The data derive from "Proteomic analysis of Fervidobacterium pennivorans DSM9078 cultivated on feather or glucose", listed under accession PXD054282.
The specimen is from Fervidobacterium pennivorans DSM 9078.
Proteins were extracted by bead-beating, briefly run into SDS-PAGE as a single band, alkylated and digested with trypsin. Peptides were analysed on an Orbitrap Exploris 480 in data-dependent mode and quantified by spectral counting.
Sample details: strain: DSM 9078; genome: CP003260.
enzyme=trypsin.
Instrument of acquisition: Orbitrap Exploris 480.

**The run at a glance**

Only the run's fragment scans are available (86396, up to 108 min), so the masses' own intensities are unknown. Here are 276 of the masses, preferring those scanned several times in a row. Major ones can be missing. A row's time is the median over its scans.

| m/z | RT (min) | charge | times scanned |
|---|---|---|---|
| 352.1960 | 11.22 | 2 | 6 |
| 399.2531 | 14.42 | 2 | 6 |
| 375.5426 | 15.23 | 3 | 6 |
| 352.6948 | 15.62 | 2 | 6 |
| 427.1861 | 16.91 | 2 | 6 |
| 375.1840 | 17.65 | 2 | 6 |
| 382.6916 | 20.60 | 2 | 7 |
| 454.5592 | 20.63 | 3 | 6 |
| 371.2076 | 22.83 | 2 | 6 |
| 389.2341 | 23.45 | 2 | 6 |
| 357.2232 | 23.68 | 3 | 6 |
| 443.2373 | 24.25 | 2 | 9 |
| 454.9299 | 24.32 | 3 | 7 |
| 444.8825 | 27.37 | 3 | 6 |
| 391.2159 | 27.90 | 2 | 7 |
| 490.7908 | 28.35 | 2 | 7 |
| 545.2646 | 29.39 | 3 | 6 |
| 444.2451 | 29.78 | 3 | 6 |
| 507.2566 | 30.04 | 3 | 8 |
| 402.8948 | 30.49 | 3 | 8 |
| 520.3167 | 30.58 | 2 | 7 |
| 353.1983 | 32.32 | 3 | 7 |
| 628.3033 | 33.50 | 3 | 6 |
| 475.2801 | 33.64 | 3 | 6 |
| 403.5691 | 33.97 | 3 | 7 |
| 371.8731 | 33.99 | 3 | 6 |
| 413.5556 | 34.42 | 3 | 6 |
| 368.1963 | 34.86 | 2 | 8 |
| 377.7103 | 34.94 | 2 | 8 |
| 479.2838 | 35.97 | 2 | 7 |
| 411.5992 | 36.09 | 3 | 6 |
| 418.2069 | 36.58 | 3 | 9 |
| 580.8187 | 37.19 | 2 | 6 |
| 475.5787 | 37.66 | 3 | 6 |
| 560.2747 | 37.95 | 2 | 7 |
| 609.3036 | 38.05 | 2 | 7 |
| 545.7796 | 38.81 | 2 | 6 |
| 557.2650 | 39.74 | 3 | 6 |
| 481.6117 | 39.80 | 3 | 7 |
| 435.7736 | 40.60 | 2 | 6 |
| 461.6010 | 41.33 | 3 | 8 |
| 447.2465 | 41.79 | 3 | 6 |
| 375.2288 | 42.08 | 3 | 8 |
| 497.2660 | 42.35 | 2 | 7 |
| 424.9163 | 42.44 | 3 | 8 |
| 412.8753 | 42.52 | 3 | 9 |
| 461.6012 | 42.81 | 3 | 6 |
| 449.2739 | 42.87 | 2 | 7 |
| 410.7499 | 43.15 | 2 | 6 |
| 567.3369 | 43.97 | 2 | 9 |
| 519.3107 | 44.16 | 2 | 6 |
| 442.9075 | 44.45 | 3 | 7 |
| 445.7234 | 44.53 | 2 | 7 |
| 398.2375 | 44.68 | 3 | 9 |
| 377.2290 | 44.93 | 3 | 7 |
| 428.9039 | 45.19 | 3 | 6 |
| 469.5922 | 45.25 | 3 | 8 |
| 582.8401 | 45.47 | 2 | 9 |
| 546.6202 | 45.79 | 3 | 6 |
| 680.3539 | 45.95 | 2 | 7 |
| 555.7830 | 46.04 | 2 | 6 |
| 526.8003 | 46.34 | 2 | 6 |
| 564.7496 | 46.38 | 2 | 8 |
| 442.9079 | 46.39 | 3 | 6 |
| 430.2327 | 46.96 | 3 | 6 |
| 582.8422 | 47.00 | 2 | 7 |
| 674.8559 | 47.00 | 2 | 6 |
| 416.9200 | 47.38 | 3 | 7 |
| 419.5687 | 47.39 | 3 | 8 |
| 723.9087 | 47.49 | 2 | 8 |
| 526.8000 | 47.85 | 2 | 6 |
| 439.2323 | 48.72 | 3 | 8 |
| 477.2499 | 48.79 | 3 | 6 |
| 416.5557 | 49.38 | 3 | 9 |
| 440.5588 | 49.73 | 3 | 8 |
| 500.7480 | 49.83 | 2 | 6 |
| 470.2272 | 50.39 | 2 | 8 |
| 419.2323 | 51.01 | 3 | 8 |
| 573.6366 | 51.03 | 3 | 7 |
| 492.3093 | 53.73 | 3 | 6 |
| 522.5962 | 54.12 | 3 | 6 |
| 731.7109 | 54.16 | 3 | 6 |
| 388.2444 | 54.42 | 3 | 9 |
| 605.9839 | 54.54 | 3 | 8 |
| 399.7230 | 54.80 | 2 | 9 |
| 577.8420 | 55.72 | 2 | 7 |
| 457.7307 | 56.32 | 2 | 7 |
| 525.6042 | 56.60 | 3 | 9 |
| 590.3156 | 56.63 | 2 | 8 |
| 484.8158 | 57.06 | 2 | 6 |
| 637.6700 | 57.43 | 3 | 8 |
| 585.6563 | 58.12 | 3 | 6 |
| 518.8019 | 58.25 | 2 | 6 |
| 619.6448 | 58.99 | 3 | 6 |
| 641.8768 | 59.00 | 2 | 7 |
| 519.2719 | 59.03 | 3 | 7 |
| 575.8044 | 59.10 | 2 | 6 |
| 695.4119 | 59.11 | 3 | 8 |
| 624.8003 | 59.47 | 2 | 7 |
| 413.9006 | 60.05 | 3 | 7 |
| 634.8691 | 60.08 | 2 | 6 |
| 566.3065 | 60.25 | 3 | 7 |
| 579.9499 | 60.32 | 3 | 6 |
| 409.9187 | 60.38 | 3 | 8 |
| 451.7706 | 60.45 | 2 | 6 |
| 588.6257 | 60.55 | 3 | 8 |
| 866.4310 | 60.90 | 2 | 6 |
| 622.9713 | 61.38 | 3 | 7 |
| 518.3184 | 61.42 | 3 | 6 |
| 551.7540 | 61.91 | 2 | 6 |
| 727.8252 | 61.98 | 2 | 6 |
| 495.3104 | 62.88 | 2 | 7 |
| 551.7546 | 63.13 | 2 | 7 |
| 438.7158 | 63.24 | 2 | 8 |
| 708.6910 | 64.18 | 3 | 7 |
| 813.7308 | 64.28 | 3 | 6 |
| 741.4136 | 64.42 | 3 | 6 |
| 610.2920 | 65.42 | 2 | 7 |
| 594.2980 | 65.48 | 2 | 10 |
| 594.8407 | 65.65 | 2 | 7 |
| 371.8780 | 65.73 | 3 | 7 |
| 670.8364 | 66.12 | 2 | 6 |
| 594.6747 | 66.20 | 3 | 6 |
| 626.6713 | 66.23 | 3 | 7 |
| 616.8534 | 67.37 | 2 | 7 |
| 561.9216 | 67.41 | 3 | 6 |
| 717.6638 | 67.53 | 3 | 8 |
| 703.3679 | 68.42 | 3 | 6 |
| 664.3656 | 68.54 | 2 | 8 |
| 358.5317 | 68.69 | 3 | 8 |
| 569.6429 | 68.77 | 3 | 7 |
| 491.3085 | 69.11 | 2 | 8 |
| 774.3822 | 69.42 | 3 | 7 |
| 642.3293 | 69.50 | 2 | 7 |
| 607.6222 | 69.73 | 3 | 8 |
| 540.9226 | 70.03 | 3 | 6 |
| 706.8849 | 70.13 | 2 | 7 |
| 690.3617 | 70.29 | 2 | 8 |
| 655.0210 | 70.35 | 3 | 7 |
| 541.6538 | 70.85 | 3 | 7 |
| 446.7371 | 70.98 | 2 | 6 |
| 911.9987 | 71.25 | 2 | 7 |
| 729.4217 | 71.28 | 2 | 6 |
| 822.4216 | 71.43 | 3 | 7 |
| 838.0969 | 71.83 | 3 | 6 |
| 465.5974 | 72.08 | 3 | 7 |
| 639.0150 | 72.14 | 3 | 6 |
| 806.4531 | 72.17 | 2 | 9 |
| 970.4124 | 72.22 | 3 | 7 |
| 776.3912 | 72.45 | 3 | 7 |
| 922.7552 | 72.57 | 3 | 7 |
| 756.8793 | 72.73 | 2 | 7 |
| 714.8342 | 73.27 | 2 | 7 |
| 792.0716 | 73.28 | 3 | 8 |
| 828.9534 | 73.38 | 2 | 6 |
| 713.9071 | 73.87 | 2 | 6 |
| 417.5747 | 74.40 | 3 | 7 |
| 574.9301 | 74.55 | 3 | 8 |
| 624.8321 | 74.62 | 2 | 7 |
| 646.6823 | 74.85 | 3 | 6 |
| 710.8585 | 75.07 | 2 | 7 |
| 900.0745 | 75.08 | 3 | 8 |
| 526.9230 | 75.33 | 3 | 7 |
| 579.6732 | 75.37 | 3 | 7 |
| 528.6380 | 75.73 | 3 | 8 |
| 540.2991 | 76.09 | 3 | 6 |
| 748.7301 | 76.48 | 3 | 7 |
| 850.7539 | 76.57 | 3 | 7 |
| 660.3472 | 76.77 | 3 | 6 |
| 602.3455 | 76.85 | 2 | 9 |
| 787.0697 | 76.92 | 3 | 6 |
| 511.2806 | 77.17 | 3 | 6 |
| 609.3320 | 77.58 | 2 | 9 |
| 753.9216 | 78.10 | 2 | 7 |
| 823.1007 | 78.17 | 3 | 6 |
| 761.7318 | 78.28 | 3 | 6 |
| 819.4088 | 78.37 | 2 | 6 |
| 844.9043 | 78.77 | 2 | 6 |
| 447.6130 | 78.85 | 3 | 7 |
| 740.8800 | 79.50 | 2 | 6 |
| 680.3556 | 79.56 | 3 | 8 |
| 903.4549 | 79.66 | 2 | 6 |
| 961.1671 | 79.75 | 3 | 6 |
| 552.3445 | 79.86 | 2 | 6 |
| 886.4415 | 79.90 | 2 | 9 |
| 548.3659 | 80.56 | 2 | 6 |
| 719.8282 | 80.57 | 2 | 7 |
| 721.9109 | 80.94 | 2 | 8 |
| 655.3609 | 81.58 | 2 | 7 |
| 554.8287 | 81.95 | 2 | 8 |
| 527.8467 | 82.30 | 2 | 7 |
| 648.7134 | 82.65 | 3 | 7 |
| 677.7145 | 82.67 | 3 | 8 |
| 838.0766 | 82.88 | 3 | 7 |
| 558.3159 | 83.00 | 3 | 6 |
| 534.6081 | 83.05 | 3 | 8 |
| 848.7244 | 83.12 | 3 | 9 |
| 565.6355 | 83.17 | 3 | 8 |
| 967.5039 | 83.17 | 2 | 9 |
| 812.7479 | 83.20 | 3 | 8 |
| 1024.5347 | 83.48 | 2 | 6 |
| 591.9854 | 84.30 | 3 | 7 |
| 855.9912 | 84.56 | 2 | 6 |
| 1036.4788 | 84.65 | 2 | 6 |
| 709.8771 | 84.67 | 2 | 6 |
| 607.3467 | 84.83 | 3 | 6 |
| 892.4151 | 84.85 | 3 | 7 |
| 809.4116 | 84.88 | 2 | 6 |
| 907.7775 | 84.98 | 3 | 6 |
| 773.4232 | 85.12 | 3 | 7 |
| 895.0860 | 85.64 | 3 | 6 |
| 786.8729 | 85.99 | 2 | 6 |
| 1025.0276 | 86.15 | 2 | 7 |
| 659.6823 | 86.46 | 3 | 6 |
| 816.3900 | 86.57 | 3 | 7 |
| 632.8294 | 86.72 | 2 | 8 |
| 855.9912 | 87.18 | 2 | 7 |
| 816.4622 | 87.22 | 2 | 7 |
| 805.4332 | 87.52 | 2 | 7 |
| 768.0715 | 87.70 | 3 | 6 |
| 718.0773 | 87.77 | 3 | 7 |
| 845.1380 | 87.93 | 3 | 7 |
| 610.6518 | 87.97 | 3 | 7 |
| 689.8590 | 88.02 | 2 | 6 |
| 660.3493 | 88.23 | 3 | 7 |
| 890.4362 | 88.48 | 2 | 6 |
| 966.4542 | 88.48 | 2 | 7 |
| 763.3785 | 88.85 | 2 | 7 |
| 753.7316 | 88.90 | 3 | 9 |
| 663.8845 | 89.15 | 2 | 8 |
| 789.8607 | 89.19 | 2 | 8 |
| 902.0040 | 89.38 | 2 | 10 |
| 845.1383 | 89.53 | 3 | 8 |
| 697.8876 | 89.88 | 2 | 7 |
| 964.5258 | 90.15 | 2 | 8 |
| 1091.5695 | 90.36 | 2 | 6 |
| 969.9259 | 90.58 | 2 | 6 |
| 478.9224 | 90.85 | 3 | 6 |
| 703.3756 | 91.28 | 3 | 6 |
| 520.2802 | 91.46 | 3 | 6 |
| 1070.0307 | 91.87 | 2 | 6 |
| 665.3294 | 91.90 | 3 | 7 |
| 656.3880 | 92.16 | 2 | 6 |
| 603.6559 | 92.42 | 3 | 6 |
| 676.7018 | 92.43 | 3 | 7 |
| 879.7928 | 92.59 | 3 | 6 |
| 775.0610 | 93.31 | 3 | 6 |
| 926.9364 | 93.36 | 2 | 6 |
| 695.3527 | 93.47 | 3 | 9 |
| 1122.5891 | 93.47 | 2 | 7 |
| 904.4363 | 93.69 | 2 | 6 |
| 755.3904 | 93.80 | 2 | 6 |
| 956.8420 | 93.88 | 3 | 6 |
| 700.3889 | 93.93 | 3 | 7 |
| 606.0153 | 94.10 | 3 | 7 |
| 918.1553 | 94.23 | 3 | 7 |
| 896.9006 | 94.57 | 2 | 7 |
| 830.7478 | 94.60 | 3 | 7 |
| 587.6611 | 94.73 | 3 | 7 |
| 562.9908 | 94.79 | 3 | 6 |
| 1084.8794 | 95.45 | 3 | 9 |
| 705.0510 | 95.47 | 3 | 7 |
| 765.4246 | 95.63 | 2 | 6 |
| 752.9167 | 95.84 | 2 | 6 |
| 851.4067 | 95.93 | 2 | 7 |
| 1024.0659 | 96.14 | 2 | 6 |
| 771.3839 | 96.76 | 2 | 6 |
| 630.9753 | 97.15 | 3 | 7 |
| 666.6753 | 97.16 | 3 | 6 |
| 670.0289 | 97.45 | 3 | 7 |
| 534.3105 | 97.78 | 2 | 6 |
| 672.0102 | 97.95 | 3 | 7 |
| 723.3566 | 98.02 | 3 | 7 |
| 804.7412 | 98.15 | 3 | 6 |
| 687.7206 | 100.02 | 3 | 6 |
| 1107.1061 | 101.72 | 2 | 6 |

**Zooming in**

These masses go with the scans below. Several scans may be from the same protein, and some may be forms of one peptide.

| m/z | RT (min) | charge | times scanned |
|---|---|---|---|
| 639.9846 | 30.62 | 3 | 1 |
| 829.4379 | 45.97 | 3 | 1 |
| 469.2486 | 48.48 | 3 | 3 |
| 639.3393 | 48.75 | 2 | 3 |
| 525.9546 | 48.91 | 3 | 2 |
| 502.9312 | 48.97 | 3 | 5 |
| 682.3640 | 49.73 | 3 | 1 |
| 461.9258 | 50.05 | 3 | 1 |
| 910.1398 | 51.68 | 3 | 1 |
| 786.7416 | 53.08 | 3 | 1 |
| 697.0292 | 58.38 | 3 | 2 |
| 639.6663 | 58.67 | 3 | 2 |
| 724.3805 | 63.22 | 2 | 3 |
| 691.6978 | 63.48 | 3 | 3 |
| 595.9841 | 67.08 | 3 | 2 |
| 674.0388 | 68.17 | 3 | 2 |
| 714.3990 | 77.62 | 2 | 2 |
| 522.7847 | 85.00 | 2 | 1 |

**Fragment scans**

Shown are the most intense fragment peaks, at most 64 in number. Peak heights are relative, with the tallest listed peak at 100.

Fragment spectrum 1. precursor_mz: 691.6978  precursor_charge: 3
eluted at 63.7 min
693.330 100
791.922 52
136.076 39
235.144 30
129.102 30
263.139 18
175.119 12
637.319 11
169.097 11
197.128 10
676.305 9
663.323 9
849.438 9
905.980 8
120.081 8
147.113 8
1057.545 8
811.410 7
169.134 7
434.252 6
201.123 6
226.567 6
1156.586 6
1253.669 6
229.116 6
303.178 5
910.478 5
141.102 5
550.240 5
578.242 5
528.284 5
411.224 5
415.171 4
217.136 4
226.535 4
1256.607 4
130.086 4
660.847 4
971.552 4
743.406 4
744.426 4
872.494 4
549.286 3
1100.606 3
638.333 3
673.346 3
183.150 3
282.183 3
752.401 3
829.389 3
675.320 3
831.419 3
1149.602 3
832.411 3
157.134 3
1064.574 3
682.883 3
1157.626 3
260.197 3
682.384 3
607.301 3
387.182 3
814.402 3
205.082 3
Top candidate: YVIDPVIPENLRDDKMR (prob. 0.99)
Fragment matches:
m/z 136.076: imm. Y
m/z 175.119: y1
m/z 235.144: a2
m/z 263.139: b2
m/z 434.252: y3
m/z 549.286: y4
m/z 637.319: y10++
m/z 743.406: y12++
m/z 791.922: y13++
m/z 811.410: b14-H2O++
m/z 849.438: y14++
m/z 905.980: y15++
m/z 1253.669: b11
m/z 1256.607: y10-NH3

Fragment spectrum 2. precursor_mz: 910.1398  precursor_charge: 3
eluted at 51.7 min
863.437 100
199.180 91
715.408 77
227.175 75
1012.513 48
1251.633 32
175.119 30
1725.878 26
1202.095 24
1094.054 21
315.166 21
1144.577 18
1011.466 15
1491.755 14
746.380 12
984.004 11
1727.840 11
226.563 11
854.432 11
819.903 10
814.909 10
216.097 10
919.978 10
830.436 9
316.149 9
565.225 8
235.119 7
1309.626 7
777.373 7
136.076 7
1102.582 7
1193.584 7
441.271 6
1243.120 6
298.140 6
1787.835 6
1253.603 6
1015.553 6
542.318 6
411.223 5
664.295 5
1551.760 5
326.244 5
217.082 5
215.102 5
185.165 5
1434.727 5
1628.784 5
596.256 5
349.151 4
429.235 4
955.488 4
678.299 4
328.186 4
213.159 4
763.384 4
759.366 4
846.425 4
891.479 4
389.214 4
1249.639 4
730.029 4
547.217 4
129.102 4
Top candidate: IIVDTYGGAIPHGGGAFSGKDPTKVDR (prob. 0.99)
Fragment matches:
m/z 136.076: imm. Y
m/z 175.119: y1
m/z 185.165: int(IV-CO)
m/z 199.180: a2
m/z 213.159: int(IV)
m/z 215.102: int(VD)
m/z 217.082: int(DT)
m/z 227.175: b2
m/z 235.119: int(PH)
m/z 298.140: int(VDT-H2O)
m/z 316.149: int(VDT)
m/z 326.244: b3
m/z 328.186: int(IVD)
m/z 349.151: int(YGGA)
m/z 389.214: y3
m/z 429.235: int(IVDT)
m/z 441.271: b4
m/z 542.318: b5
m/z 715.408: y6
m/z 746.380: y15++
m/z 814.909: y16++
m/z 830.436: y7
m/z 854.432: y17-H2O++
m/z 863.437: y17++
m/z 919.978: y18++
m/z 955.488: y19++
m/z 984.004: y20++
m/z 1012.513: y21++
m/z 1015.553: y9
m/z 1094.054: y22++
m/z 1102.582: y10
m/z 1144.577: y23++
m/z 1193.584: y24-NH3++
m/z 1202.095: y24++
m/z 1243.120: y25-NH3++
m/z 1251.633: y25++
m/z 1434.727: y14
m/z 1491.755: y15
m/z 1725.878: y17

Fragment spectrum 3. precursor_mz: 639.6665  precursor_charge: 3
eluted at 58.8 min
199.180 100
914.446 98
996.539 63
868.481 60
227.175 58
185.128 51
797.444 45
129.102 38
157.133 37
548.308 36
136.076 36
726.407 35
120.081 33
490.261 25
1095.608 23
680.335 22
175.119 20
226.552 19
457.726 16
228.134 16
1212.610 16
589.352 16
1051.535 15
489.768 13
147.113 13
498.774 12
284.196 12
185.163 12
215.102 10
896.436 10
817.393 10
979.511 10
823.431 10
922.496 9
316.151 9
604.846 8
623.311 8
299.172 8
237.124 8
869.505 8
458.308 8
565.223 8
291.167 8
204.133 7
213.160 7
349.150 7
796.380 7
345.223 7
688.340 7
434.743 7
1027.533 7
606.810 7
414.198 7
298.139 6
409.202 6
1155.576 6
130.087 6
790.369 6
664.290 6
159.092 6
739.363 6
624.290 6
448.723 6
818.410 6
Relative to scan 2, the neutral mass is about 811.42 Da lighter. Shared peaks include scan 2's b2. Moved by the same mass, divided by the ion's charge: that scan's y9 to 204.133 (y2 here), y10 to 291.167 (y3 here), y14 to 623.311 (y7 here), y15 to 680.335 (y8 here), y16++ to 409.202 (y9++ here).
Top candidate: IIVDTYGGAIPHGGGAFSGK (prob. 0.99)
Fragment matches:
m/z 120.081: imm. F
m/z 129.102: y1-H2O
m/z 130.087: y1-NH3
m/z 136.076: imm. Y
m/z 147.113: y1
m/z 157.133: int(AI-CO)
m/z 185.128: int(AI)
m/z 185.163: int(IV-CO)
m/z 199.180: a2
m/z 204.133: y2
m/z 213.160: int(IV)
m/z 215.102: int(VD)
m/z 227.175: b2
m/z 291.167: y3
m/z 298.139: int(VDT-H2O)
m/z 299.172: int(GGAI)
m/z 316.151: int(VDT)
m/z 349.150: int(YGGA)
m/z 409.202: y9++
m/z 448.723: y10-H2O++
m/z 457.726: y10++
m/z 606.810: y14++
m/z 623.311: y7
m/z 680.335: y8
m/z 688.340: y15++
m/z 796.380: y17++
m/z 817.393: y9
m/z 896.436: y10-H2O
m/z 914.446: y10
m/z 1027.533: y11
m/z 1155.576: y13
m/z 1212.610: y14

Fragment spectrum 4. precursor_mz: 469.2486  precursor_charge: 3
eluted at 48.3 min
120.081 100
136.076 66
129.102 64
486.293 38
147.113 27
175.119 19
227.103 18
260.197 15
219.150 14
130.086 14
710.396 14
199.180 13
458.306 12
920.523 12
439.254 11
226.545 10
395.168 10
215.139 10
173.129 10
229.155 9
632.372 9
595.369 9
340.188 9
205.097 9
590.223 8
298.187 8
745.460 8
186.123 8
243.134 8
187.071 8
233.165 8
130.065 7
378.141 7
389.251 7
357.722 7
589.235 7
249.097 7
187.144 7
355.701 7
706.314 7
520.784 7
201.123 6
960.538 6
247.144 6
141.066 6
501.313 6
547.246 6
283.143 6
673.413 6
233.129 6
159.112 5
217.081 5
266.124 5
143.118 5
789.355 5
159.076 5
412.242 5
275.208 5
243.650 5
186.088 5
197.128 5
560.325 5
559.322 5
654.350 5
Top candidate: QHEPDVTIPEIK (prob. 0.99)
Fragment matches:
m/z 129.102: y1-H2O
m/z 130.086: y1-NH3
m/z 147.113: y1
m/z 243.650: y4++
m/z 249.097: b2-NH3
m/z 260.197: y2
m/z 266.124: b2
m/z 340.188: int(IPE)
m/z 378.141: b3-NH3
m/z 395.168: b3
m/z 486.293: y4
m/z 589.235: b5-H2O
m/z 590.223: b5-NH3
m/z 706.314: b6
m/z 789.355: b7-H2O

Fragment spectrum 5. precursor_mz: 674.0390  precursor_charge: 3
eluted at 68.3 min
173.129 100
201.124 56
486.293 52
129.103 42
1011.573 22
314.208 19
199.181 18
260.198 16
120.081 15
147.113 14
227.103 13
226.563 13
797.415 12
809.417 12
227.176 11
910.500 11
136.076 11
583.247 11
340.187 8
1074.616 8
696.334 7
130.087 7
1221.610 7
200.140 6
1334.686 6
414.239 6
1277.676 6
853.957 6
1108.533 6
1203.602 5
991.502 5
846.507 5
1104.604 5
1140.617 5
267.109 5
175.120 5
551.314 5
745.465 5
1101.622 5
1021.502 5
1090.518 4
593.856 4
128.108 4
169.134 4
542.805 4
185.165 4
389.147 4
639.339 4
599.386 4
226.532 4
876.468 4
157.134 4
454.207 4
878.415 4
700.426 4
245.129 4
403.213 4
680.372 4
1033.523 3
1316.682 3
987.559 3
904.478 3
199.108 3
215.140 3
Compared with scan 4, the neutral mass is about 614.37 Da heavier. The peaks in common include scan 4's y1, y2 and y4.
Top candidate: TVLISTQHEPDVTIPEIK (prob. 0.99)
Fragment matches:
m/z 129.103: y1-H2O
m/z 130.087: y1-NH3
m/z 147.113: y1
m/z 173.129: a2
m/z 199.108: int(EP-CO)
m/z 199.181: int(LI-CO)
m/z 201.124: b2
m/z 215.140: int(TI)
m/z 227.103: int(EP)
m/z 227.176: int(LI)
m/z 260.198: y2
m/z 267.109: int(HE)
m/z 314.208: b3
m/z 340.187: int(IPE)
m/z 454.207: int(STQH)
m/z 486.293: y4
m/z 639.339: y11++
m/z 700.426: y6
m/z 797.415: y14++
m/z 853.957: y15++
m/z 910.500: y16++
m/z 1011.573: y9
m/z 1140.617: y10
m/z 1203.602: b11-H2O
m/z 1221.610: b11
m/z 1277.676: y11

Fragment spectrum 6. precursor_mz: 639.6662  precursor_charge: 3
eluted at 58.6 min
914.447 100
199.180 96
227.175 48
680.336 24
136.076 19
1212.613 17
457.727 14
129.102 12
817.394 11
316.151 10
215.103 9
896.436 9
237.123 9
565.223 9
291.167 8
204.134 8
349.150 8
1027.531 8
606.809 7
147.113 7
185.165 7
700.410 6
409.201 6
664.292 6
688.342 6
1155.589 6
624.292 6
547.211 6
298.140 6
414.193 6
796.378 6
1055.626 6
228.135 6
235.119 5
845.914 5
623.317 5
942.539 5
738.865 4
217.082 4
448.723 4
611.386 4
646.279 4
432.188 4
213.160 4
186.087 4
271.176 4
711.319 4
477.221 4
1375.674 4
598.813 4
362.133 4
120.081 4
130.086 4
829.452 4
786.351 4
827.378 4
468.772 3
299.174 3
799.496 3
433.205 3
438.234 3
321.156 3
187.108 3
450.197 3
The same precursor as scan 3 and at about the same time. Recurring here: that scan's y10, y10++, y11, y13, y14, y14++, y15++ and y17++.
Top candidate: IIVDTYGGAIPHGGGAFSGK (prob. 0.99)
Fragment matches:
m/z 120.081: imm. F
m/z 129.102: y1-H2O
m/z 130.086: y1-NH3
m/z 136.076: imm. Y
m/z 147.113: y1
m/z 185.165: int(IV-CO)
m/z 186.087: int(GGA)
m/z 187.108: y2-NH3
m/z 199.180: a2
m/z 204.134: y2
m/z 213.160: int(IV)
m/z 215.103: int(VD)
m/z 217.082: int(DT)
m/z 227.175: b2
m/z 235.119: int(PH)
m/z 291.167: y3
m/z 298.140: int(VDT-H2O)
m/z 316.151: int(VDT)
m/z 349.150: int(YGGA)
m/z 409.201: y9++
m/z 438.234: y4
m/z 448.723: y10-H2O++
m/z 457.727: y10++
m/z 477.221: int(PHGGGA)
m/z 606.809: y14++
m/z 623.317: y7
m/z 680.336: y8
m/z 688.342: y15++
m/z 738.865: y16++
m/z 796.378: y17++
m/z 817.394: y9
m/z 845.914: y18++
m/z 896.436: y10-H2O
m/z 914.447: y10
m/z 1027.531: y11
m/z 1155.589: y13
m/z 1212.613: y14
m/z 1375.674: y15

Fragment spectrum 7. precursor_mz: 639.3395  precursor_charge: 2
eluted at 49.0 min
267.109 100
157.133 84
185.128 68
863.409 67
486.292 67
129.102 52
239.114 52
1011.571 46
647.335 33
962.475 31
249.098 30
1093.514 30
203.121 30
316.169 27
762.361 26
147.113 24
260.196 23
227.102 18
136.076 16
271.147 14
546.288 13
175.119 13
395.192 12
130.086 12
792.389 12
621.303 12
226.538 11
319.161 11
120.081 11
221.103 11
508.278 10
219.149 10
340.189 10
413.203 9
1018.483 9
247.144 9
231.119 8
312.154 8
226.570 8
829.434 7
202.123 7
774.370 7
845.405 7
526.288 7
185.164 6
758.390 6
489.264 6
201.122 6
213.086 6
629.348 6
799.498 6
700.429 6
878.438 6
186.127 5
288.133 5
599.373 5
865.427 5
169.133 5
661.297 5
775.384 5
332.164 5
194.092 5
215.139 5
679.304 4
Compared with scan 4, this peptide measures about 128.06 Da lighter. Shared peaks include scan 4's y1, y2 and y4. Shifted by that mass: that scan's b3 to 267.109 (b2 here).
Top candidate: HEPDVTIPEIK (prob. 0.99)
Fragment matches:
m/z 129.102: y1-H2O
m/z 130.086: y1-NH3
m/z 147.113: y1
m/z 239.114: a2
m/z 249.098: b2-H2O
m/z 260.196: y2
m/z 267.109: b2
m/z 312.154: int(PDV)
m/z 340.189: int(IPE)
m/z 413.203: int(PDVT)
m/z 486.292: y4
m/z 526.288: int(PDVTI)
m/z 599.373: y5
m/z 661.297: b6-H2O
m/z 679.304: b6
m/z 700.429: y6
m/z 774.370: b7-H2O
m/z 792.389: b7
m/z 799.498: y7
m/z 1011.571: y9
m/z 1018.483: b9

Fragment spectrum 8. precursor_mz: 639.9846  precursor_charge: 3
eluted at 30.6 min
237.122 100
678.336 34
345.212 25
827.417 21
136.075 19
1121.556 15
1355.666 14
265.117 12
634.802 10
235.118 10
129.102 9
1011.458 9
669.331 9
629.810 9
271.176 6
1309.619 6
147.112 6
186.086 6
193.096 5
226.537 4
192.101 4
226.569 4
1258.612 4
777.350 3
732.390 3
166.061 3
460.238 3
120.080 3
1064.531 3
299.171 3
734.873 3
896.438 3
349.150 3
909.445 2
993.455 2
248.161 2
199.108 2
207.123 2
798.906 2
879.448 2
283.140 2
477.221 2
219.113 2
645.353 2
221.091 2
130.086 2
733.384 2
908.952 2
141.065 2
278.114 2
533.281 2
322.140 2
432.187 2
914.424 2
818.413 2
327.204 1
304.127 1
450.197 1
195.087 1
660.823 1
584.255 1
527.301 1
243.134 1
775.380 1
Top candidate: TYGGAIPHGGGAFSGKDPTK (prob. 0.99)
Fragment matches:
m/z 120.080: imm. F
m/z 129.102: y1-H2O
m/z 130.086: y1-NH3
m/z 136.075: imm. Y
m/z 147.112: y1
m/z 186.086: int(GGA)
m/z 193.096: int(YG-CO)
m/z 195.087: int(HG)
m/z 199.108: int(PT)
m/z 207.123: int(PH-CO)
m/z 219.113: int(AF)
m/z 221.091: int(YG)
m/z 235.118: int(PH)
m/z 237.122: a2
m/z 248.161: y2
m/z 265.117: b2
m/z 278.114: int(YGG)
m/z 299.171: int(GGAI)
m/z 304.127: b3-H2O
m/z 322.140: b3
m/z 327.204: y3-H2O
m/z 345.212: y3
m/z 349.150: int(YGGA)
m/z 432.187: b5-H2O
m/z 450.197: b5
m/z 460.238: y4
m/z 477.221: int(PHGGGA)
m/z 629.810: y13++
m/z 645.353: y6
m/z 669.331: y14-H2O++
m/z 678.336: y14++
m/z 732.390: y7
m/z 734.873: y15++
m/z 798.906: y17++
m/z 818.413: y18-H2O++
m/z 827.417: y18++
m/z 879.448: y8
m/z 908.952: y19++
m/z 1064.531: y11
m/z 1121.556: y12
m/z 1258.612: y13
m/z 1355.666: y14

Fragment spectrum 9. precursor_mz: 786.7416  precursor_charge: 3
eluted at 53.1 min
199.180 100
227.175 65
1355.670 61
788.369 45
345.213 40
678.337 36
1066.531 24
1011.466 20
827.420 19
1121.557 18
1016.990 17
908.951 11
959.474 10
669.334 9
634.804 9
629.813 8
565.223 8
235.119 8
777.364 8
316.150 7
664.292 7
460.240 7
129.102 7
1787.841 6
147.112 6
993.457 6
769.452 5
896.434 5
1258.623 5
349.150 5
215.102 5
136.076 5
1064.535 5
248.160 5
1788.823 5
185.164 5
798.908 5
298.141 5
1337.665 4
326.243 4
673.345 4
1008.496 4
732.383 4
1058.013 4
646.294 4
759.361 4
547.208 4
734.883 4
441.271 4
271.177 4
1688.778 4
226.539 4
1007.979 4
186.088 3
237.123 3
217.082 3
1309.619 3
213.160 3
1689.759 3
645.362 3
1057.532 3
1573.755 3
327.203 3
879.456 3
Against scan 2, this peptide measures about 370.19 Da lighter. Recurring here: that scan's b2, b3 and b4. Shifted by that mass: that scan's y6 to 345.213 (y3 here), y7 to 460.240 (y4 here), y9 to 645.362 (y6 here), y10 to 732.383 (y7 here), y14 to 1064.535 (y11 here).
Top candidate: IIVDTYGGAIPHGGGAFSGKDPTK (prob. 0.99)
Fragment matches:
m/z 129.102: y1-H2O
m/z 136.076: imm. Y
m/z 147.112: y1
m/z 185.164: int(IV-CO)
m/z 186.088: int(GGA)
m/z 199.180: a2
m/z 213.160: int(IV)
m/z 215.102: int(VD)
m/z 217.082: int(DT)
m/z 227.175: b2
m/z 235.119: int(PH)
m/z 248.160: y2
m/z 298.141: int(VDT-H2O)
m/z 316.150: int(VDT)
m/z 326.243: b3
m/z 327.203: y3-H2O
m/z 345.213: y3
m/z 349.150: int(YGGA)
m/z 441.271: b4
m/z 460.240: y4
m/z 629.813: y13++
m/z 645.362: y6
m/z 669.334: y14-H2O++
m/z 678.337: y14++
m/z 732.383: y7
m/z 734.883: y15++
m/z 798.908: y17++
m/z 827.420: y18++
m/z 879.456: y8
m/z 908.951: y19++
m/z 959.474: y20++
m/z 1007.979: y21-H2O++
m/z 1016.990: y21++
m/z 1058.013: y22-NH3++
m/z 1064.535: y11
m/z 1066.531: y22++
m/z 1121.557: y12
m/z 1258.623: y13
m/z 1337.665: y14-H2O
m/z 1355.670: y14

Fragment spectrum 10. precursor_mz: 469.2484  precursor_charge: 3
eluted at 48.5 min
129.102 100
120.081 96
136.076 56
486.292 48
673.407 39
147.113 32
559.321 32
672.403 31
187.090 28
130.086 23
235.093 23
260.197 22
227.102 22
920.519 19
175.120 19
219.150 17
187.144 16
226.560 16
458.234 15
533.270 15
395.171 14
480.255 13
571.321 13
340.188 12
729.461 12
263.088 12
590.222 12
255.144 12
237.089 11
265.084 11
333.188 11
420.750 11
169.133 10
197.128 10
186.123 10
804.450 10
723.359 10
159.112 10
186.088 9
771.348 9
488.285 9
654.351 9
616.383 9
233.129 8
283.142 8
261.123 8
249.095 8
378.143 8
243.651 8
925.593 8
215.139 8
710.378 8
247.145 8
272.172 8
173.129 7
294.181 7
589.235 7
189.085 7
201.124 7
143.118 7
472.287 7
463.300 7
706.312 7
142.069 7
Same precursor as scan 4 and at about the same time. Recurring here: that scan's b3, b6, y1, y2, y4 and y4++.
Top candidate: QHEPDVTIPEIK (prob. 0.90)
Fragment matches:
m/z 129.102: y1-H2O
m/z 130.086: y1-NH3
m/z 147.113: y1
m/z 189.085: b3-H2O++
m/z 243.651: y4++
m/z 249.095: b2-NH3
m/z 260.197: y2
m/z 378.143: b3-NH3
m/z 395.171: b3
m/z 486.292: y4
m/z 589.235: b5-H2O
m/z 590.222: b5-NH3
m/z 706.312: b6

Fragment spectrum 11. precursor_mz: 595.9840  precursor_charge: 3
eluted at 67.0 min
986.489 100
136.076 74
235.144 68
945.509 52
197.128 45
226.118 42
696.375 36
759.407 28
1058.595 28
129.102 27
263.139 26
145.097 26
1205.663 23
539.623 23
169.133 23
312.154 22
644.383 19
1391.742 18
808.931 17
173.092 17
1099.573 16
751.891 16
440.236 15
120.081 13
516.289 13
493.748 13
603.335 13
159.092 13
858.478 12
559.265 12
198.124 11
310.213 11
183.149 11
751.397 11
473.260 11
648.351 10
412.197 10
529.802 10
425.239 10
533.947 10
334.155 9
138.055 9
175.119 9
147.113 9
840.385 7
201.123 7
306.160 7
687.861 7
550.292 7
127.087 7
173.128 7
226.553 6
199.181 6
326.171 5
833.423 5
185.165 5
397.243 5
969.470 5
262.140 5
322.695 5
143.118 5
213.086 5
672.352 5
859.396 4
Against scan 1, the neutral mass is about 287.14 Da lighter. The peaks in common include scan 1's b2. Shifted by that mass, divided by the ion's charge: that scan's y3 to 147.113 (y1 here), y4 to 262.140 (y2 here), y10++ to 493.748 (y8++ here), y13++ to 648.351 (y11++ here).
Top candidate: YVIDPVIPENLRDDK (prob. 0.90)
Fragment matches:
m/z 129.102: y1-H2O
m/z 136.076: imm. Y
m/z 147.113: y1
m/z 235.144: a2
m/z 262.140: y2
m/z 263.139: b2
m/z 310.213: int(PVI)
m/z 312.154: int(DPV)
m/z 326.171: int(IDP)
m/z 425.239: int(VIDP)
m/z 493.748: y8++
m/z 550.292: y9++
m/z 648.351: y11++
m/z 969.470: y8-NH3
m/z 986.489: y8
m/z 1099.573: y9

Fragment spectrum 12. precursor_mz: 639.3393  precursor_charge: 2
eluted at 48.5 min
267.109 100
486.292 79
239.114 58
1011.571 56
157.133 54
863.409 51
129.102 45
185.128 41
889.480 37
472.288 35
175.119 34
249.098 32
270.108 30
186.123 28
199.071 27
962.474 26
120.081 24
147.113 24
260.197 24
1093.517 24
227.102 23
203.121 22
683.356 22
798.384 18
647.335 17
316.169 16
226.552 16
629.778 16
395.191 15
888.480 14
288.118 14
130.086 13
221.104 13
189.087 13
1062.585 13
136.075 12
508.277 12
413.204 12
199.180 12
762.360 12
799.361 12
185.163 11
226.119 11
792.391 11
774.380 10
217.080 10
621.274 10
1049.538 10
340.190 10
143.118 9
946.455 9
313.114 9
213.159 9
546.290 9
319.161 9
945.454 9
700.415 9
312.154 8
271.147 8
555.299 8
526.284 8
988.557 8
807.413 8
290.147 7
Same precursor as scan 7 and at about the same time. The peaks in common include that scan's b2, b7, y1, y2, y4 and y9.
Top candidate: HEPDVTIPEIK (prob. 0.99)
Fragment matches:
m/z 129.102: y1-H2O
m/z 130.086: y1-NH3
m/z 147.113: y1
m/z 239.114: a2
m/z 249.098: b2-H2O
m/z 260.197: y2
m/z 267.109: b2
m/z 312.154: int(PDV)
m/z 413.204: int(PDVT)
m/z 486.292: y4
m/z 526.284: int(PDVTI)
m/z 774.380: b7-H2O
m/z 792.391: b7
m/z 1011.571: y9

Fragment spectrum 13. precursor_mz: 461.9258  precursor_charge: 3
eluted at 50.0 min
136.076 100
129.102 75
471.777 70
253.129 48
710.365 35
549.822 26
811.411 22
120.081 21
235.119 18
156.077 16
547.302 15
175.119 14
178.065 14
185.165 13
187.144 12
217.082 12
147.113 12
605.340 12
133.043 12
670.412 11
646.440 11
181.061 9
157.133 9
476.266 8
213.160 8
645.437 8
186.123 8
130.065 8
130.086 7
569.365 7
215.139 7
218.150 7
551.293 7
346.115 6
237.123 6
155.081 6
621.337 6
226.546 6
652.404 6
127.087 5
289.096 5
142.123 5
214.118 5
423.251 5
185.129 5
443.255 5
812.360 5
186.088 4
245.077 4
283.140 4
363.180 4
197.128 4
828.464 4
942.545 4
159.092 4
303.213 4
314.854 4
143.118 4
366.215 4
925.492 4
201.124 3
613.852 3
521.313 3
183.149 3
Top candidate: KIIVDTYGGAIPH (prob. 0.99)
Fragment matches:
m/z 136.076: imm. Y
m/z 156.077: y1
m/z 186.088: int(GGA)
m/z 235.119: y2-H2O
m/z 253.129: y2
m/z 366.215: y3
m/z 551.293: y6
m/z 569.365: b5
m/z 652.404: b6-H2O
m/z 670.412: b6

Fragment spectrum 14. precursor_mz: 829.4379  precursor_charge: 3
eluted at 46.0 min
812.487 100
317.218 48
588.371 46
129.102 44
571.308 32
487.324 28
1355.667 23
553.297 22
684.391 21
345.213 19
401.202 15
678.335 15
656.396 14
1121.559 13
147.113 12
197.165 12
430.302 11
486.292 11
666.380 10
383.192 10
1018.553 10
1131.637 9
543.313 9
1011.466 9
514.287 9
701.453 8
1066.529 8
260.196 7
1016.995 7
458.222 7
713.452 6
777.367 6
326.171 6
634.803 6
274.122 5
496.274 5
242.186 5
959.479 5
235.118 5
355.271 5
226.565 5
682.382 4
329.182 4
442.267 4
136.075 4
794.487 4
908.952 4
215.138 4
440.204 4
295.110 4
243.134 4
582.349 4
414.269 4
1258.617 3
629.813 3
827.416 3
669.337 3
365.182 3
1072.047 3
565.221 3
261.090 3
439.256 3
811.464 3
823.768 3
Compared with scan 9, this peptide measures about 128.09 Da heavier. Recurring here: that scan's y13++, y14, y14++, y18++, y19++, y20++, y21++ and y22++. Shifted by that mass: scan 9's b2 to 355.271 (b3 here).
Top candidate: KIIVDTYGGAIPHGGGAFSGKDPTK (prob. 0.99)
Fragment matches:
m/z 129.102: y1-H2O
m/z 136.075: imm. Y
m/z 147.113: y1
m/z 242.186: b2
m/z 345.213: y3
m/z 355.271: b3
m/z 571.308: y5-NH3
m/z 629.813: y13++
m/z 669.337: y14-H2O++
m/z 678.335: y14++
m/z 823.768: parent-NH3+++
m/z 827.416: y18++
m/z 908.952: y19++
m/z 959.479: y20++
m/z 1016.995: y21++
m/z 1018.553: b10
m/z 1066.529: y22++
m/z 1121.559: y12
m/z 1131.637: b11
m/z 1258.617: y13
m/z 1355.667: y14

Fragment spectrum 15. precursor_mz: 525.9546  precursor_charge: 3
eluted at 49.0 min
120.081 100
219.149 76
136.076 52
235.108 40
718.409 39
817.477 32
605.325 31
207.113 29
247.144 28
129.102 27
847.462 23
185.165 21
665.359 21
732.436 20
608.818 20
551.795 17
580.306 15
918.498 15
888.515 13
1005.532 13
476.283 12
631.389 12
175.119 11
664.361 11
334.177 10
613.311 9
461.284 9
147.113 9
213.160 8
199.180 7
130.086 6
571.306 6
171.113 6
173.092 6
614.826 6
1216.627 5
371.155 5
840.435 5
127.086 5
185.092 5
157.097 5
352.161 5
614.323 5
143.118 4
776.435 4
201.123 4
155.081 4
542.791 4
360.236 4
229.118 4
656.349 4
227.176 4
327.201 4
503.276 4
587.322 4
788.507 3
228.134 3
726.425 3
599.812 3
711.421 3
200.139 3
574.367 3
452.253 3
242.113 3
Top candidate: FVLGGPSADTGLTGRK (prob. 0.99)
Fragment matches:
m/z 120.081: imm. F
m/z 127.086: int(GP-CO)
m/z 129.102: y1-H2O
m/z 130.086: y1-NH3
m/z 143.118: int(LG-CO)
m/z 147.113: y1
m/z 155.081: int(GP)
m/z 157.097: int(PS-CO)
m/z 171.113: int(LG)
m/z 185.092: int(PS)
m/z 185.165: int(VL-CO)
m/z 213.160: int(VL)
m/z 219.149: a2
m/z 228.134: int(LGG)
m/z 242.113: int(GPS)
m/z 247.144: b2
m/z 327.201: int(VLGG)
m/z 360.236: y3
m/z 371.155: int(PSAD)
m/z 461.284: y4
m/z 542.791: y11-H2O++
m/z 551.795: y11++
m/z 571.306: y12-H2O++
m/z 574.367: y5
m/z 580.306: y12++
m/z 599.812: y13-H2O++
m/z 608.818: y13++
m/z 631.389: y6
m/z 656.349: y14-H2O++
m/z 665.359: y14++
m/z 732.436: y7
m/z 847.462: y8
m/z 918.498: y9
m/z 1005.532: y10
m/z 1216.627: b13
Apparently also in the isolation window: YAVIETISR (2+), giving y1 175.119, b2 235.108, b3 334.177, y4 476.283, y5 605.325, y6 718.409, y7 817.477, y8 888.515

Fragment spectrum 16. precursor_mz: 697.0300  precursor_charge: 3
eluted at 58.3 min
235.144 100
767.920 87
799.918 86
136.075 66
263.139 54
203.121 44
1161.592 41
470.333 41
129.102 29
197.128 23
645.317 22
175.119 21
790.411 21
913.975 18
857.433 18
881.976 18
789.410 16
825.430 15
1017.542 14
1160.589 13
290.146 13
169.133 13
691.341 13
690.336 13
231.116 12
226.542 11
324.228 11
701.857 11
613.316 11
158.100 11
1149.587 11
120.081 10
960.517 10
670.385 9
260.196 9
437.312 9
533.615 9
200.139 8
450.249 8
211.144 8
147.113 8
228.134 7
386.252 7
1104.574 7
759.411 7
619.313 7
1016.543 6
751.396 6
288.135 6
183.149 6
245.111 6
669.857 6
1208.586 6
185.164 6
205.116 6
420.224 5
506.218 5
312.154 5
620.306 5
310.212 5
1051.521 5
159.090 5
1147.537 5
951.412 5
Relative to scan 1, this peptide measures about 16.00 Da heavier. Recurring here: that scan's b2 and y1. Shifted by that mass, divided by the ion's charge: that scan's y3 to 450.249, y10++ to 645.317, y12++ to 751.396, y13++ to 799.918, y14++ to 857.433.
Top candidate: YVIDPVIPENLRDDKM(+15.99)R (prob. 0.99)
Fragment matches:
m/z 136.075: imm. Y
m/z 175.119: y1
m/z 235.144: a2
m/z 263.139: b2
m/z 310.212: int(PVI)
m/z 312.154: int(DPV)
m/z 386.252: y3-CH4SO
m/z 450.249: y3
m/z 613.316: y10-CH4SO++
m/z 645.317: y10++
m/z 669.857: y11-CH4SO++
m/z 701.857: y11++
m/z 751.396: y12++
m/z 767.920: y13-CH4SO++
m/z 799.918: y13++
m/z 825.430: y14-CH4SO++
m/z 857.433: y14++
m/z 881.976: y15-CH4SO++
m/z 913.975: y15++

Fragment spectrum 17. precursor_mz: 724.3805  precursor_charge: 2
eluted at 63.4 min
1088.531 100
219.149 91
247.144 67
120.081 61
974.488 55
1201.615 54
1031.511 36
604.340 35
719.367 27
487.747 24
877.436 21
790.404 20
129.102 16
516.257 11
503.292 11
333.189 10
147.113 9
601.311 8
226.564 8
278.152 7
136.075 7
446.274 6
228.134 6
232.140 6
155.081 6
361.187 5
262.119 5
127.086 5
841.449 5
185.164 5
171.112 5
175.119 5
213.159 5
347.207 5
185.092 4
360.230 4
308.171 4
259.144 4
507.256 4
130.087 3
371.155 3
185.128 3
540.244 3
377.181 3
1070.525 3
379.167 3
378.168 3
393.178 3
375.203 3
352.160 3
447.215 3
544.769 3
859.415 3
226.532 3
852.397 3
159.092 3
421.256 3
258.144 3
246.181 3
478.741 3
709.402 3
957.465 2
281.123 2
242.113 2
Relative to scan 15, this peptide measures about 128.10 Da lighter. Recurring here: that scan's b2. Shifted by that mass: that scan's y3 to 232.140 (y2 here), y4 to 333.189 (y3 here), y5 to 446.274 (y4 here), y6 to 503.292 (y5 here), y7 to 604.340 (y6 here).
Top candidate: FVLGGPSADTGLTGR (prob. 0.99)
Fragment matches:
m/z 120.081: imm. F
m/z 127.086: int(GP-CO)
m/z 155.081: int(GP)
m/z 171.112: int(LG)
m/z 175.119: y1
m/z 185.092: int(PS)
m/z 185.164: int(VL-CO)
m/z 213.159: int(VL)
m/z 219.149: a2
m/z 228.134: int(LGG)
m/z 232.140: y2
m/z 242.113: int(GPS)
m/z 247.144: b2
m/z 333.189: y3
m/z 360.230: b3
m/z 371.155: int(PSAD)
m/z 446.274: y4
m/z 478.741: y10-H2O++
m/z 487.747: y10++
m/z 503.292: y5
m/z 507.256: y11-H2O++
m/z 516.257: y11++
m/z 544.769: y12++
m/z 601.311: y13++
m/z 604.340: y6
m/z 719.367: y7
m/z 790.404: y8
m/z 877.436: y9
m/z 957.465: y10-NH3
m/z 974.488: y10
m/z 1031.511: y11
m/z 1070.525: y12-H2O
m/z 1088.531: y12
m/z 1201.615: y13

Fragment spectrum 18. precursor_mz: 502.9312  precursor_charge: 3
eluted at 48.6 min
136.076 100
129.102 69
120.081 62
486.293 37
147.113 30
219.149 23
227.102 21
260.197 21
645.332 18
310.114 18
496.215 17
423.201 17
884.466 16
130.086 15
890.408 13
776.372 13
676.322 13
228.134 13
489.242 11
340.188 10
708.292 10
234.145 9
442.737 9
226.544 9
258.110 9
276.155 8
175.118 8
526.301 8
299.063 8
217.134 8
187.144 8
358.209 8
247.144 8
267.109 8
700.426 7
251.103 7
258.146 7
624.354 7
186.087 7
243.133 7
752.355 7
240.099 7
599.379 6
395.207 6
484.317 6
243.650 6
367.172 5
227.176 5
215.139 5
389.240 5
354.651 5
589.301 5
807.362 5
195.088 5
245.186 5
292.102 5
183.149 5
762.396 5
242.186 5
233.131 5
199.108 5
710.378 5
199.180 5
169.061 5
Relative to scan 4, the neutral mass is about 101.05 Da heavier. Recurring here: that scan's y1, y2, y4 and y4++. Shifted by that mass: scan 4's b2 to 367.172 (b3 here), b3 to 496.215 (b4 here), b6 to 807.362 (b7 here).
Top candidate: TQHEPDVTIPEIK (prob. 0.99)
Fragment matches:
m/z 129.102: y1-H2O
m/z 130.086: y1-NH3
m/z 147.113: y1
m/z 240.099: b4-NH3++
m/z 242.186: y2-H2O
m/z 243.650: y4++
m/z 260.197: y2
m/z 340.188: int(IPE)
m/z 354.651: b6++
m/z 367.172: b3
m/z 389.240: y3
m/z 486.293: y4
m/z 496.215: b4
m/z 599.379: y5
m/z 700.426: y6
m/z 708.292: b6
m/z 807.362: b7
m/z 890.408: b8-H2O

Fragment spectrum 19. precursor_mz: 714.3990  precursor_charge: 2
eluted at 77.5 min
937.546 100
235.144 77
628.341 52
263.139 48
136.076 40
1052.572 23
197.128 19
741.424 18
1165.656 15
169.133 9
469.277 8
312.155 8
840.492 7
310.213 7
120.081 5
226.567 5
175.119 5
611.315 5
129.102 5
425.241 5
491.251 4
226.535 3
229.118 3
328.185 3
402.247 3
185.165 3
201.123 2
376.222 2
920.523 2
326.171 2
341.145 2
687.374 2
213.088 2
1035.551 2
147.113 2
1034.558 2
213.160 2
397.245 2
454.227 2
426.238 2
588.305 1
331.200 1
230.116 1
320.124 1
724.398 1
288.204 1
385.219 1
Relative to scan 11, this peptide measures about 358.15 Da lighter. Recurring here: scan 11's b2. Moved by the same mass, divided by the ion's charge: that scan's y8 to 628.341 (y5 here), y9 to 741.424 (y6 here), y11++ to 469.277 (y8++ here).
Top candidate: YVIDPVIPENLR (prob. 0.99)
Fragment matches:
m/z 136.076: imm. Y
m/z 169.133: int(PV-CO)
m/z 175.119: y1
m/z 185.165: int(VI-CO)
m/z 197.128: int(PV)
m/z 201.123: int(ID-CO)
m/z 213.088: int(DP)
m/z 213.160: int(VI)
m/z 229.118: int(ID)
m/z 235.144: a2
m/z 263.139: b2
m/z 288.204: y2
m/z 310.213: int(PVI)
m/z 312.155: int(DPV)
m/z 326.171: int(IDP)
m/z 328.185: int(VID)
m/z 341.145: int(PEN)
m/z 376.222: b3
m/z 385.219: y3-NH3
m/z 402.247: y3
m/z 425.241: int(VIDP)
m/z 454.227: int(IPEN)
m/z 469.277: y8++
m/z 491.251: b4
m/z 588.305: b5
m/z 611.315: y5-NH3
m/z 628.341: y5
m/z 687.374: b6
m/z 724.398: y6-NH3
m/z 741.424: y6
m/z 840.492: y7
m/z 920.523: y8-NH3
m/z 937.546: y8
m/z 1034.558: y9-H2O
m/z 1035.551: y9-NH3
m/z 1052.572: y9
m/z 1165.656: y10

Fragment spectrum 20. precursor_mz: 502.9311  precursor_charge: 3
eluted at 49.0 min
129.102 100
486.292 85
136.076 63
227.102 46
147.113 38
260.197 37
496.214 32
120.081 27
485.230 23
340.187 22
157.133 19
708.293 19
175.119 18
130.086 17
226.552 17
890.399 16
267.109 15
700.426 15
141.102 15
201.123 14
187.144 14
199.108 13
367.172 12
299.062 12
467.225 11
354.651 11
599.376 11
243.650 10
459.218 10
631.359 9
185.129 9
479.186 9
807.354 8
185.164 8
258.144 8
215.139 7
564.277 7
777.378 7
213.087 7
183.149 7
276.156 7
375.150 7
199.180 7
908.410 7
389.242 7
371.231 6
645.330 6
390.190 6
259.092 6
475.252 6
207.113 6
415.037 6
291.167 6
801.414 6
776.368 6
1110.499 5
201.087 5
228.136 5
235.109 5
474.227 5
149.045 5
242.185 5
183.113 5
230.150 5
The same precursor as scan 18 and at about the same time. The peaks in common include scan 18's b6++, y1, y2, y3, y4, y4++, y5 and y6.
Top candidate: TQHEPDVTIPEIK (prob. 0.99)
Fragment matches:
m/z 129.102: y1-H2O
m/z 130.086: y1-NH3
m/z 147.113: y1
m/z 213.087: b2-NH3
m/z 242.185: y2-H2O
m/z 243.650: y4++
m/z 260.197: y2
m/z 340.187: int(IPE)
m/z 354.651: b6++
m/z 367.172: b3
m/z 371.231: y3-H2O
m/z 389.242: y3
m/z 479.186: b4-NH3
m/z 486.292: y4
m/z 496.214: b4
m/z 599.376: y5
m/z 700.426: y6
m/z 708.293: b6
m/z 890.399: b8-H2O
m/z 908.410: b8

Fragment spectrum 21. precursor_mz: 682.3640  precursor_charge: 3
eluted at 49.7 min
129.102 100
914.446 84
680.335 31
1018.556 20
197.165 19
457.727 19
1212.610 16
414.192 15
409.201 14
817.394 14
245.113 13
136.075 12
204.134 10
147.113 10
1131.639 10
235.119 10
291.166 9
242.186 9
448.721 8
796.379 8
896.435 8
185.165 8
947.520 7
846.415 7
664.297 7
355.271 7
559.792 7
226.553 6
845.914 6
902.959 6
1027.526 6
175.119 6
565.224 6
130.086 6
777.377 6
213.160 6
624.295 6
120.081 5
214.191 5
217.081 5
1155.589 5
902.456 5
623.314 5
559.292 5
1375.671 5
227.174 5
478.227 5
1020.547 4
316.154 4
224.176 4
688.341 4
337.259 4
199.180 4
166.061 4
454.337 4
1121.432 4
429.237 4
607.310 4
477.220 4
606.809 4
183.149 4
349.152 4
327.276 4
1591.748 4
Compared with scan 3, this peptide measures about 128.09 Da heavier. Shared peaks include that scan's y10, y10++, y11, y13, y14, y14++, y15++ and y17++. Moved by the same mass: that scan's b2 to 355.271 (b3 here).
Top candidate: KIIVDTYGGAIPHGGGAFSGK (prob. 0.99)
Fragment matches:
m/z 120.081: imm. F
m/z 129.102: y1-H2O
m/z 130.086: y1-NH3
m/z 136.075: imm. Y
m/z 147.113: y1
m/z 185.165: int(IV-CO)
m/z 199.180: int(II-CO)
m/z 204.134: y2
m/z 213.160: int(IV)
m/z 214.191: a2
m/z 217.081: int(DT)
m/z 224.176: b2-H2O
m/z 227.174: int(II)
m/z 235.119: int(PH)
m/z 242.186: b2
m/z 291.166: y3
m/z 327.276: a3
m/z 337.259: b3-H2O
m/z 349.152: int(YGGA)
m/z 355.271: b3
m/z 409.201: y9++
m/z 429.237: int(IVDT)
m/z 448.721: y10-H2O++
m/z 454.337: b4
m/z 457.727: y10++
m/z 477.220: int(PHGGGA)
m/z 606.809: y14++
m/z 607.310: y14++ isotope
m/z 623.314: y7
m/z 680.335: y8
m/z 688.341: y15++
m/z 796.379: y17++
m/z 817.394: y9
m/z 845.914: y18++
m/z 846.415: y18++ isotope
m/z 896.435: y10-H2O
m/z 902.456: y19++
m/z 902.959: y19++ isotope
m/z 914.446: y10
m/z 947.520: b9
m/z 1018.556: b10
m/z 1027.526: y11
m/z 1131.639: b11
m/z 1155.589: y13
m/z 1212.610: y14
m/z 1375.671: y15
m/z 1591.748: y17

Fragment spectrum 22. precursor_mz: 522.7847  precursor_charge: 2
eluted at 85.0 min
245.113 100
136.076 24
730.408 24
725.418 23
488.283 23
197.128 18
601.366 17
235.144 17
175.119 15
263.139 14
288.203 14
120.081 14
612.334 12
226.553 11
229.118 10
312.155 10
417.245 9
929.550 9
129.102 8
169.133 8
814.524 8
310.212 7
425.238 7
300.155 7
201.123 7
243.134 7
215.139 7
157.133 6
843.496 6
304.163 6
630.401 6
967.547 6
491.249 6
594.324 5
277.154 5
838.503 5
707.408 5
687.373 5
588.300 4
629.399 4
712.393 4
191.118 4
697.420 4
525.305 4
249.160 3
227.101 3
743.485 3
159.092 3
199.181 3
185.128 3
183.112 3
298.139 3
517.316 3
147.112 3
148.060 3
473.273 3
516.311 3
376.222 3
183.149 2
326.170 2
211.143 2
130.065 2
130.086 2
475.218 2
Against scan 19, this peptide measures about 383.23 Da lighter. Recurring here: scan 19's b2, b3, b4, b5 and b6. Moved by the same mass: that scan's y5 to 245.113 (y2 here).
Top candidate: YVIDPVIPE (prob. 0.99)
Fragment matches:
m/z 136.076: imm. Y
m/z 148.060: y1
m/z 227.101: y2-H2O
m/z 235.144: a2
m/z 245.113: y2
m/z 263.139: b2
m/z 310.212: int(PVI)
m/z 312.155: int(DPV)
m/z 326.170: int(IDP)
m/z 376.222: b3
m/z 425.238: int(VIDP)
m/z 491.249: b4
m/z 588.300: b5
m/z 687.373: b6

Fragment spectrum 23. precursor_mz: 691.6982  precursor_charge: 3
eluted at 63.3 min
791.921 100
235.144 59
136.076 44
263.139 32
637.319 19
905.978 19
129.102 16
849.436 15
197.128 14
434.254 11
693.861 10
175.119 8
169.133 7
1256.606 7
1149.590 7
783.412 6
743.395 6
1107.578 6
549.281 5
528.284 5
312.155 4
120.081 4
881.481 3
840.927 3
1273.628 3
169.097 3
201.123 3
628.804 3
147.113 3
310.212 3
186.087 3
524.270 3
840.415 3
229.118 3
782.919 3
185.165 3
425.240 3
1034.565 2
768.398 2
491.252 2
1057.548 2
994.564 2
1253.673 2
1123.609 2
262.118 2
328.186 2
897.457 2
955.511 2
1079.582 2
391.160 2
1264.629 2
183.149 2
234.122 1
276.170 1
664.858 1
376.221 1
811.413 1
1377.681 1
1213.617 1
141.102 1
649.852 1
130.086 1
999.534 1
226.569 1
The same precursor as scan 1 and at about the same time. Shared peaks include that scan's y1, y3, y4, y10++, y12++, y13++, y14++ and y15++.
Top candidate: YVIDPVIPENLRDDKMR (prob. 0.99)
Fragment matches:
m/z 136.076: imm. Y
m/z 169.133: int(PV-CO)
m/z 175.119: y1
m/z 197.128: int(PV)
m/z 201.123: int(ID-CO)
m/z 229.118: int(ID)
m/z 235.144: a2
m/z 263.139: b2
m/z 310.212: int(PVI)
m/z 312.155: int(DPV)
m/z 328.186: int(VID)
m/z 376.221: b3
m/z 425.240: int(VIDP)
m/z 434.254: y3
m/z 491.252: b4
m/z 524.270: y8++
m/z 549.281: y4
m/z 628.804: y10-NH3++
m/z 637.319: y10++
m/z 693.861: y11++
m/z 743.395: y12++
m/z 782.919: y13-H2O++
m/z 783.412: y13-NH3++
m/z 791.921: y13++
m/z 811.413: b14-H2O++
m/z 840.927: y14-NH3++
m/z 849.436: y14++
m/z 897.457: y15-NH3++
m/z 905.978: y15++
m/z 955.511: y16++
m/z 1253.673: b11
m/z 1256.606: y10-NH3
m/z 1273.628: y10

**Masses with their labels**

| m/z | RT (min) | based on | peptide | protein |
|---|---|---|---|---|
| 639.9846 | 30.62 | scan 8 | TYGGAIPHGGGAFSGKDPTK | metK |
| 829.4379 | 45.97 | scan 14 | KIIVDTYGGAIPHGGGAFSGKDPTK | metK |
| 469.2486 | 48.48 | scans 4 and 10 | QHEPDVTIPEIK | metK |
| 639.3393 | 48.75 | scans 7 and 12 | HEPDVTIPEIK | metK |
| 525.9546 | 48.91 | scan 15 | FVLGGPSADTGLTGRK | metK |
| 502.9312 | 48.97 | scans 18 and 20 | TQHEPDVTIPEIK | metK |
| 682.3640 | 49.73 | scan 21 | KIIVDTYGGAIPHGGGAFSGK | metK |
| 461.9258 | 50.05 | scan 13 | KIIVDTYGGAIPH | metK |
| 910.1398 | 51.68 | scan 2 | IIVDTYGGAIPHGGGAFSGKDPTKVDR | metK |
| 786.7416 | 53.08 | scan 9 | IIVDTYGGAIPHGGGAFSGKDPTK | metK |
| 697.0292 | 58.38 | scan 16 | YVIDPVIPENLRDDKM(+15.99)R | metK |
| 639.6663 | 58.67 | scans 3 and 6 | IIVDTYGGAIPHGGGAFSGK | metK |
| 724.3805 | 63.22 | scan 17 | FVLGGPSADTGLTGR | metK |
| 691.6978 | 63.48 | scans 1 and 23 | YVIDPVIPENLRDDKMR | metK |
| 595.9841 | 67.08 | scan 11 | YVIDPVIPENLRDDK | metK |
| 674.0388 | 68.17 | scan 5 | TVLISTQHEPDVTIPEIK | metK |
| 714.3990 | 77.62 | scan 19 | YVIDPVIPENLR | metK |
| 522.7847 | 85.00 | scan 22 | YVIDPVIPE | metK |

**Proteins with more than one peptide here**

- Scans 1, 2, 3, 4, 5, 6, 7, 8, 9, 10, 11, 12, 13, 14, 15, 16, 17, 18, 19, 20, 21, 22 and 23: 17 peptides of S-adenosylmethionine synthase (metK, H9UAG0). These scans cover residues 194-211, 217-233 and 242-284 of its 396 residues.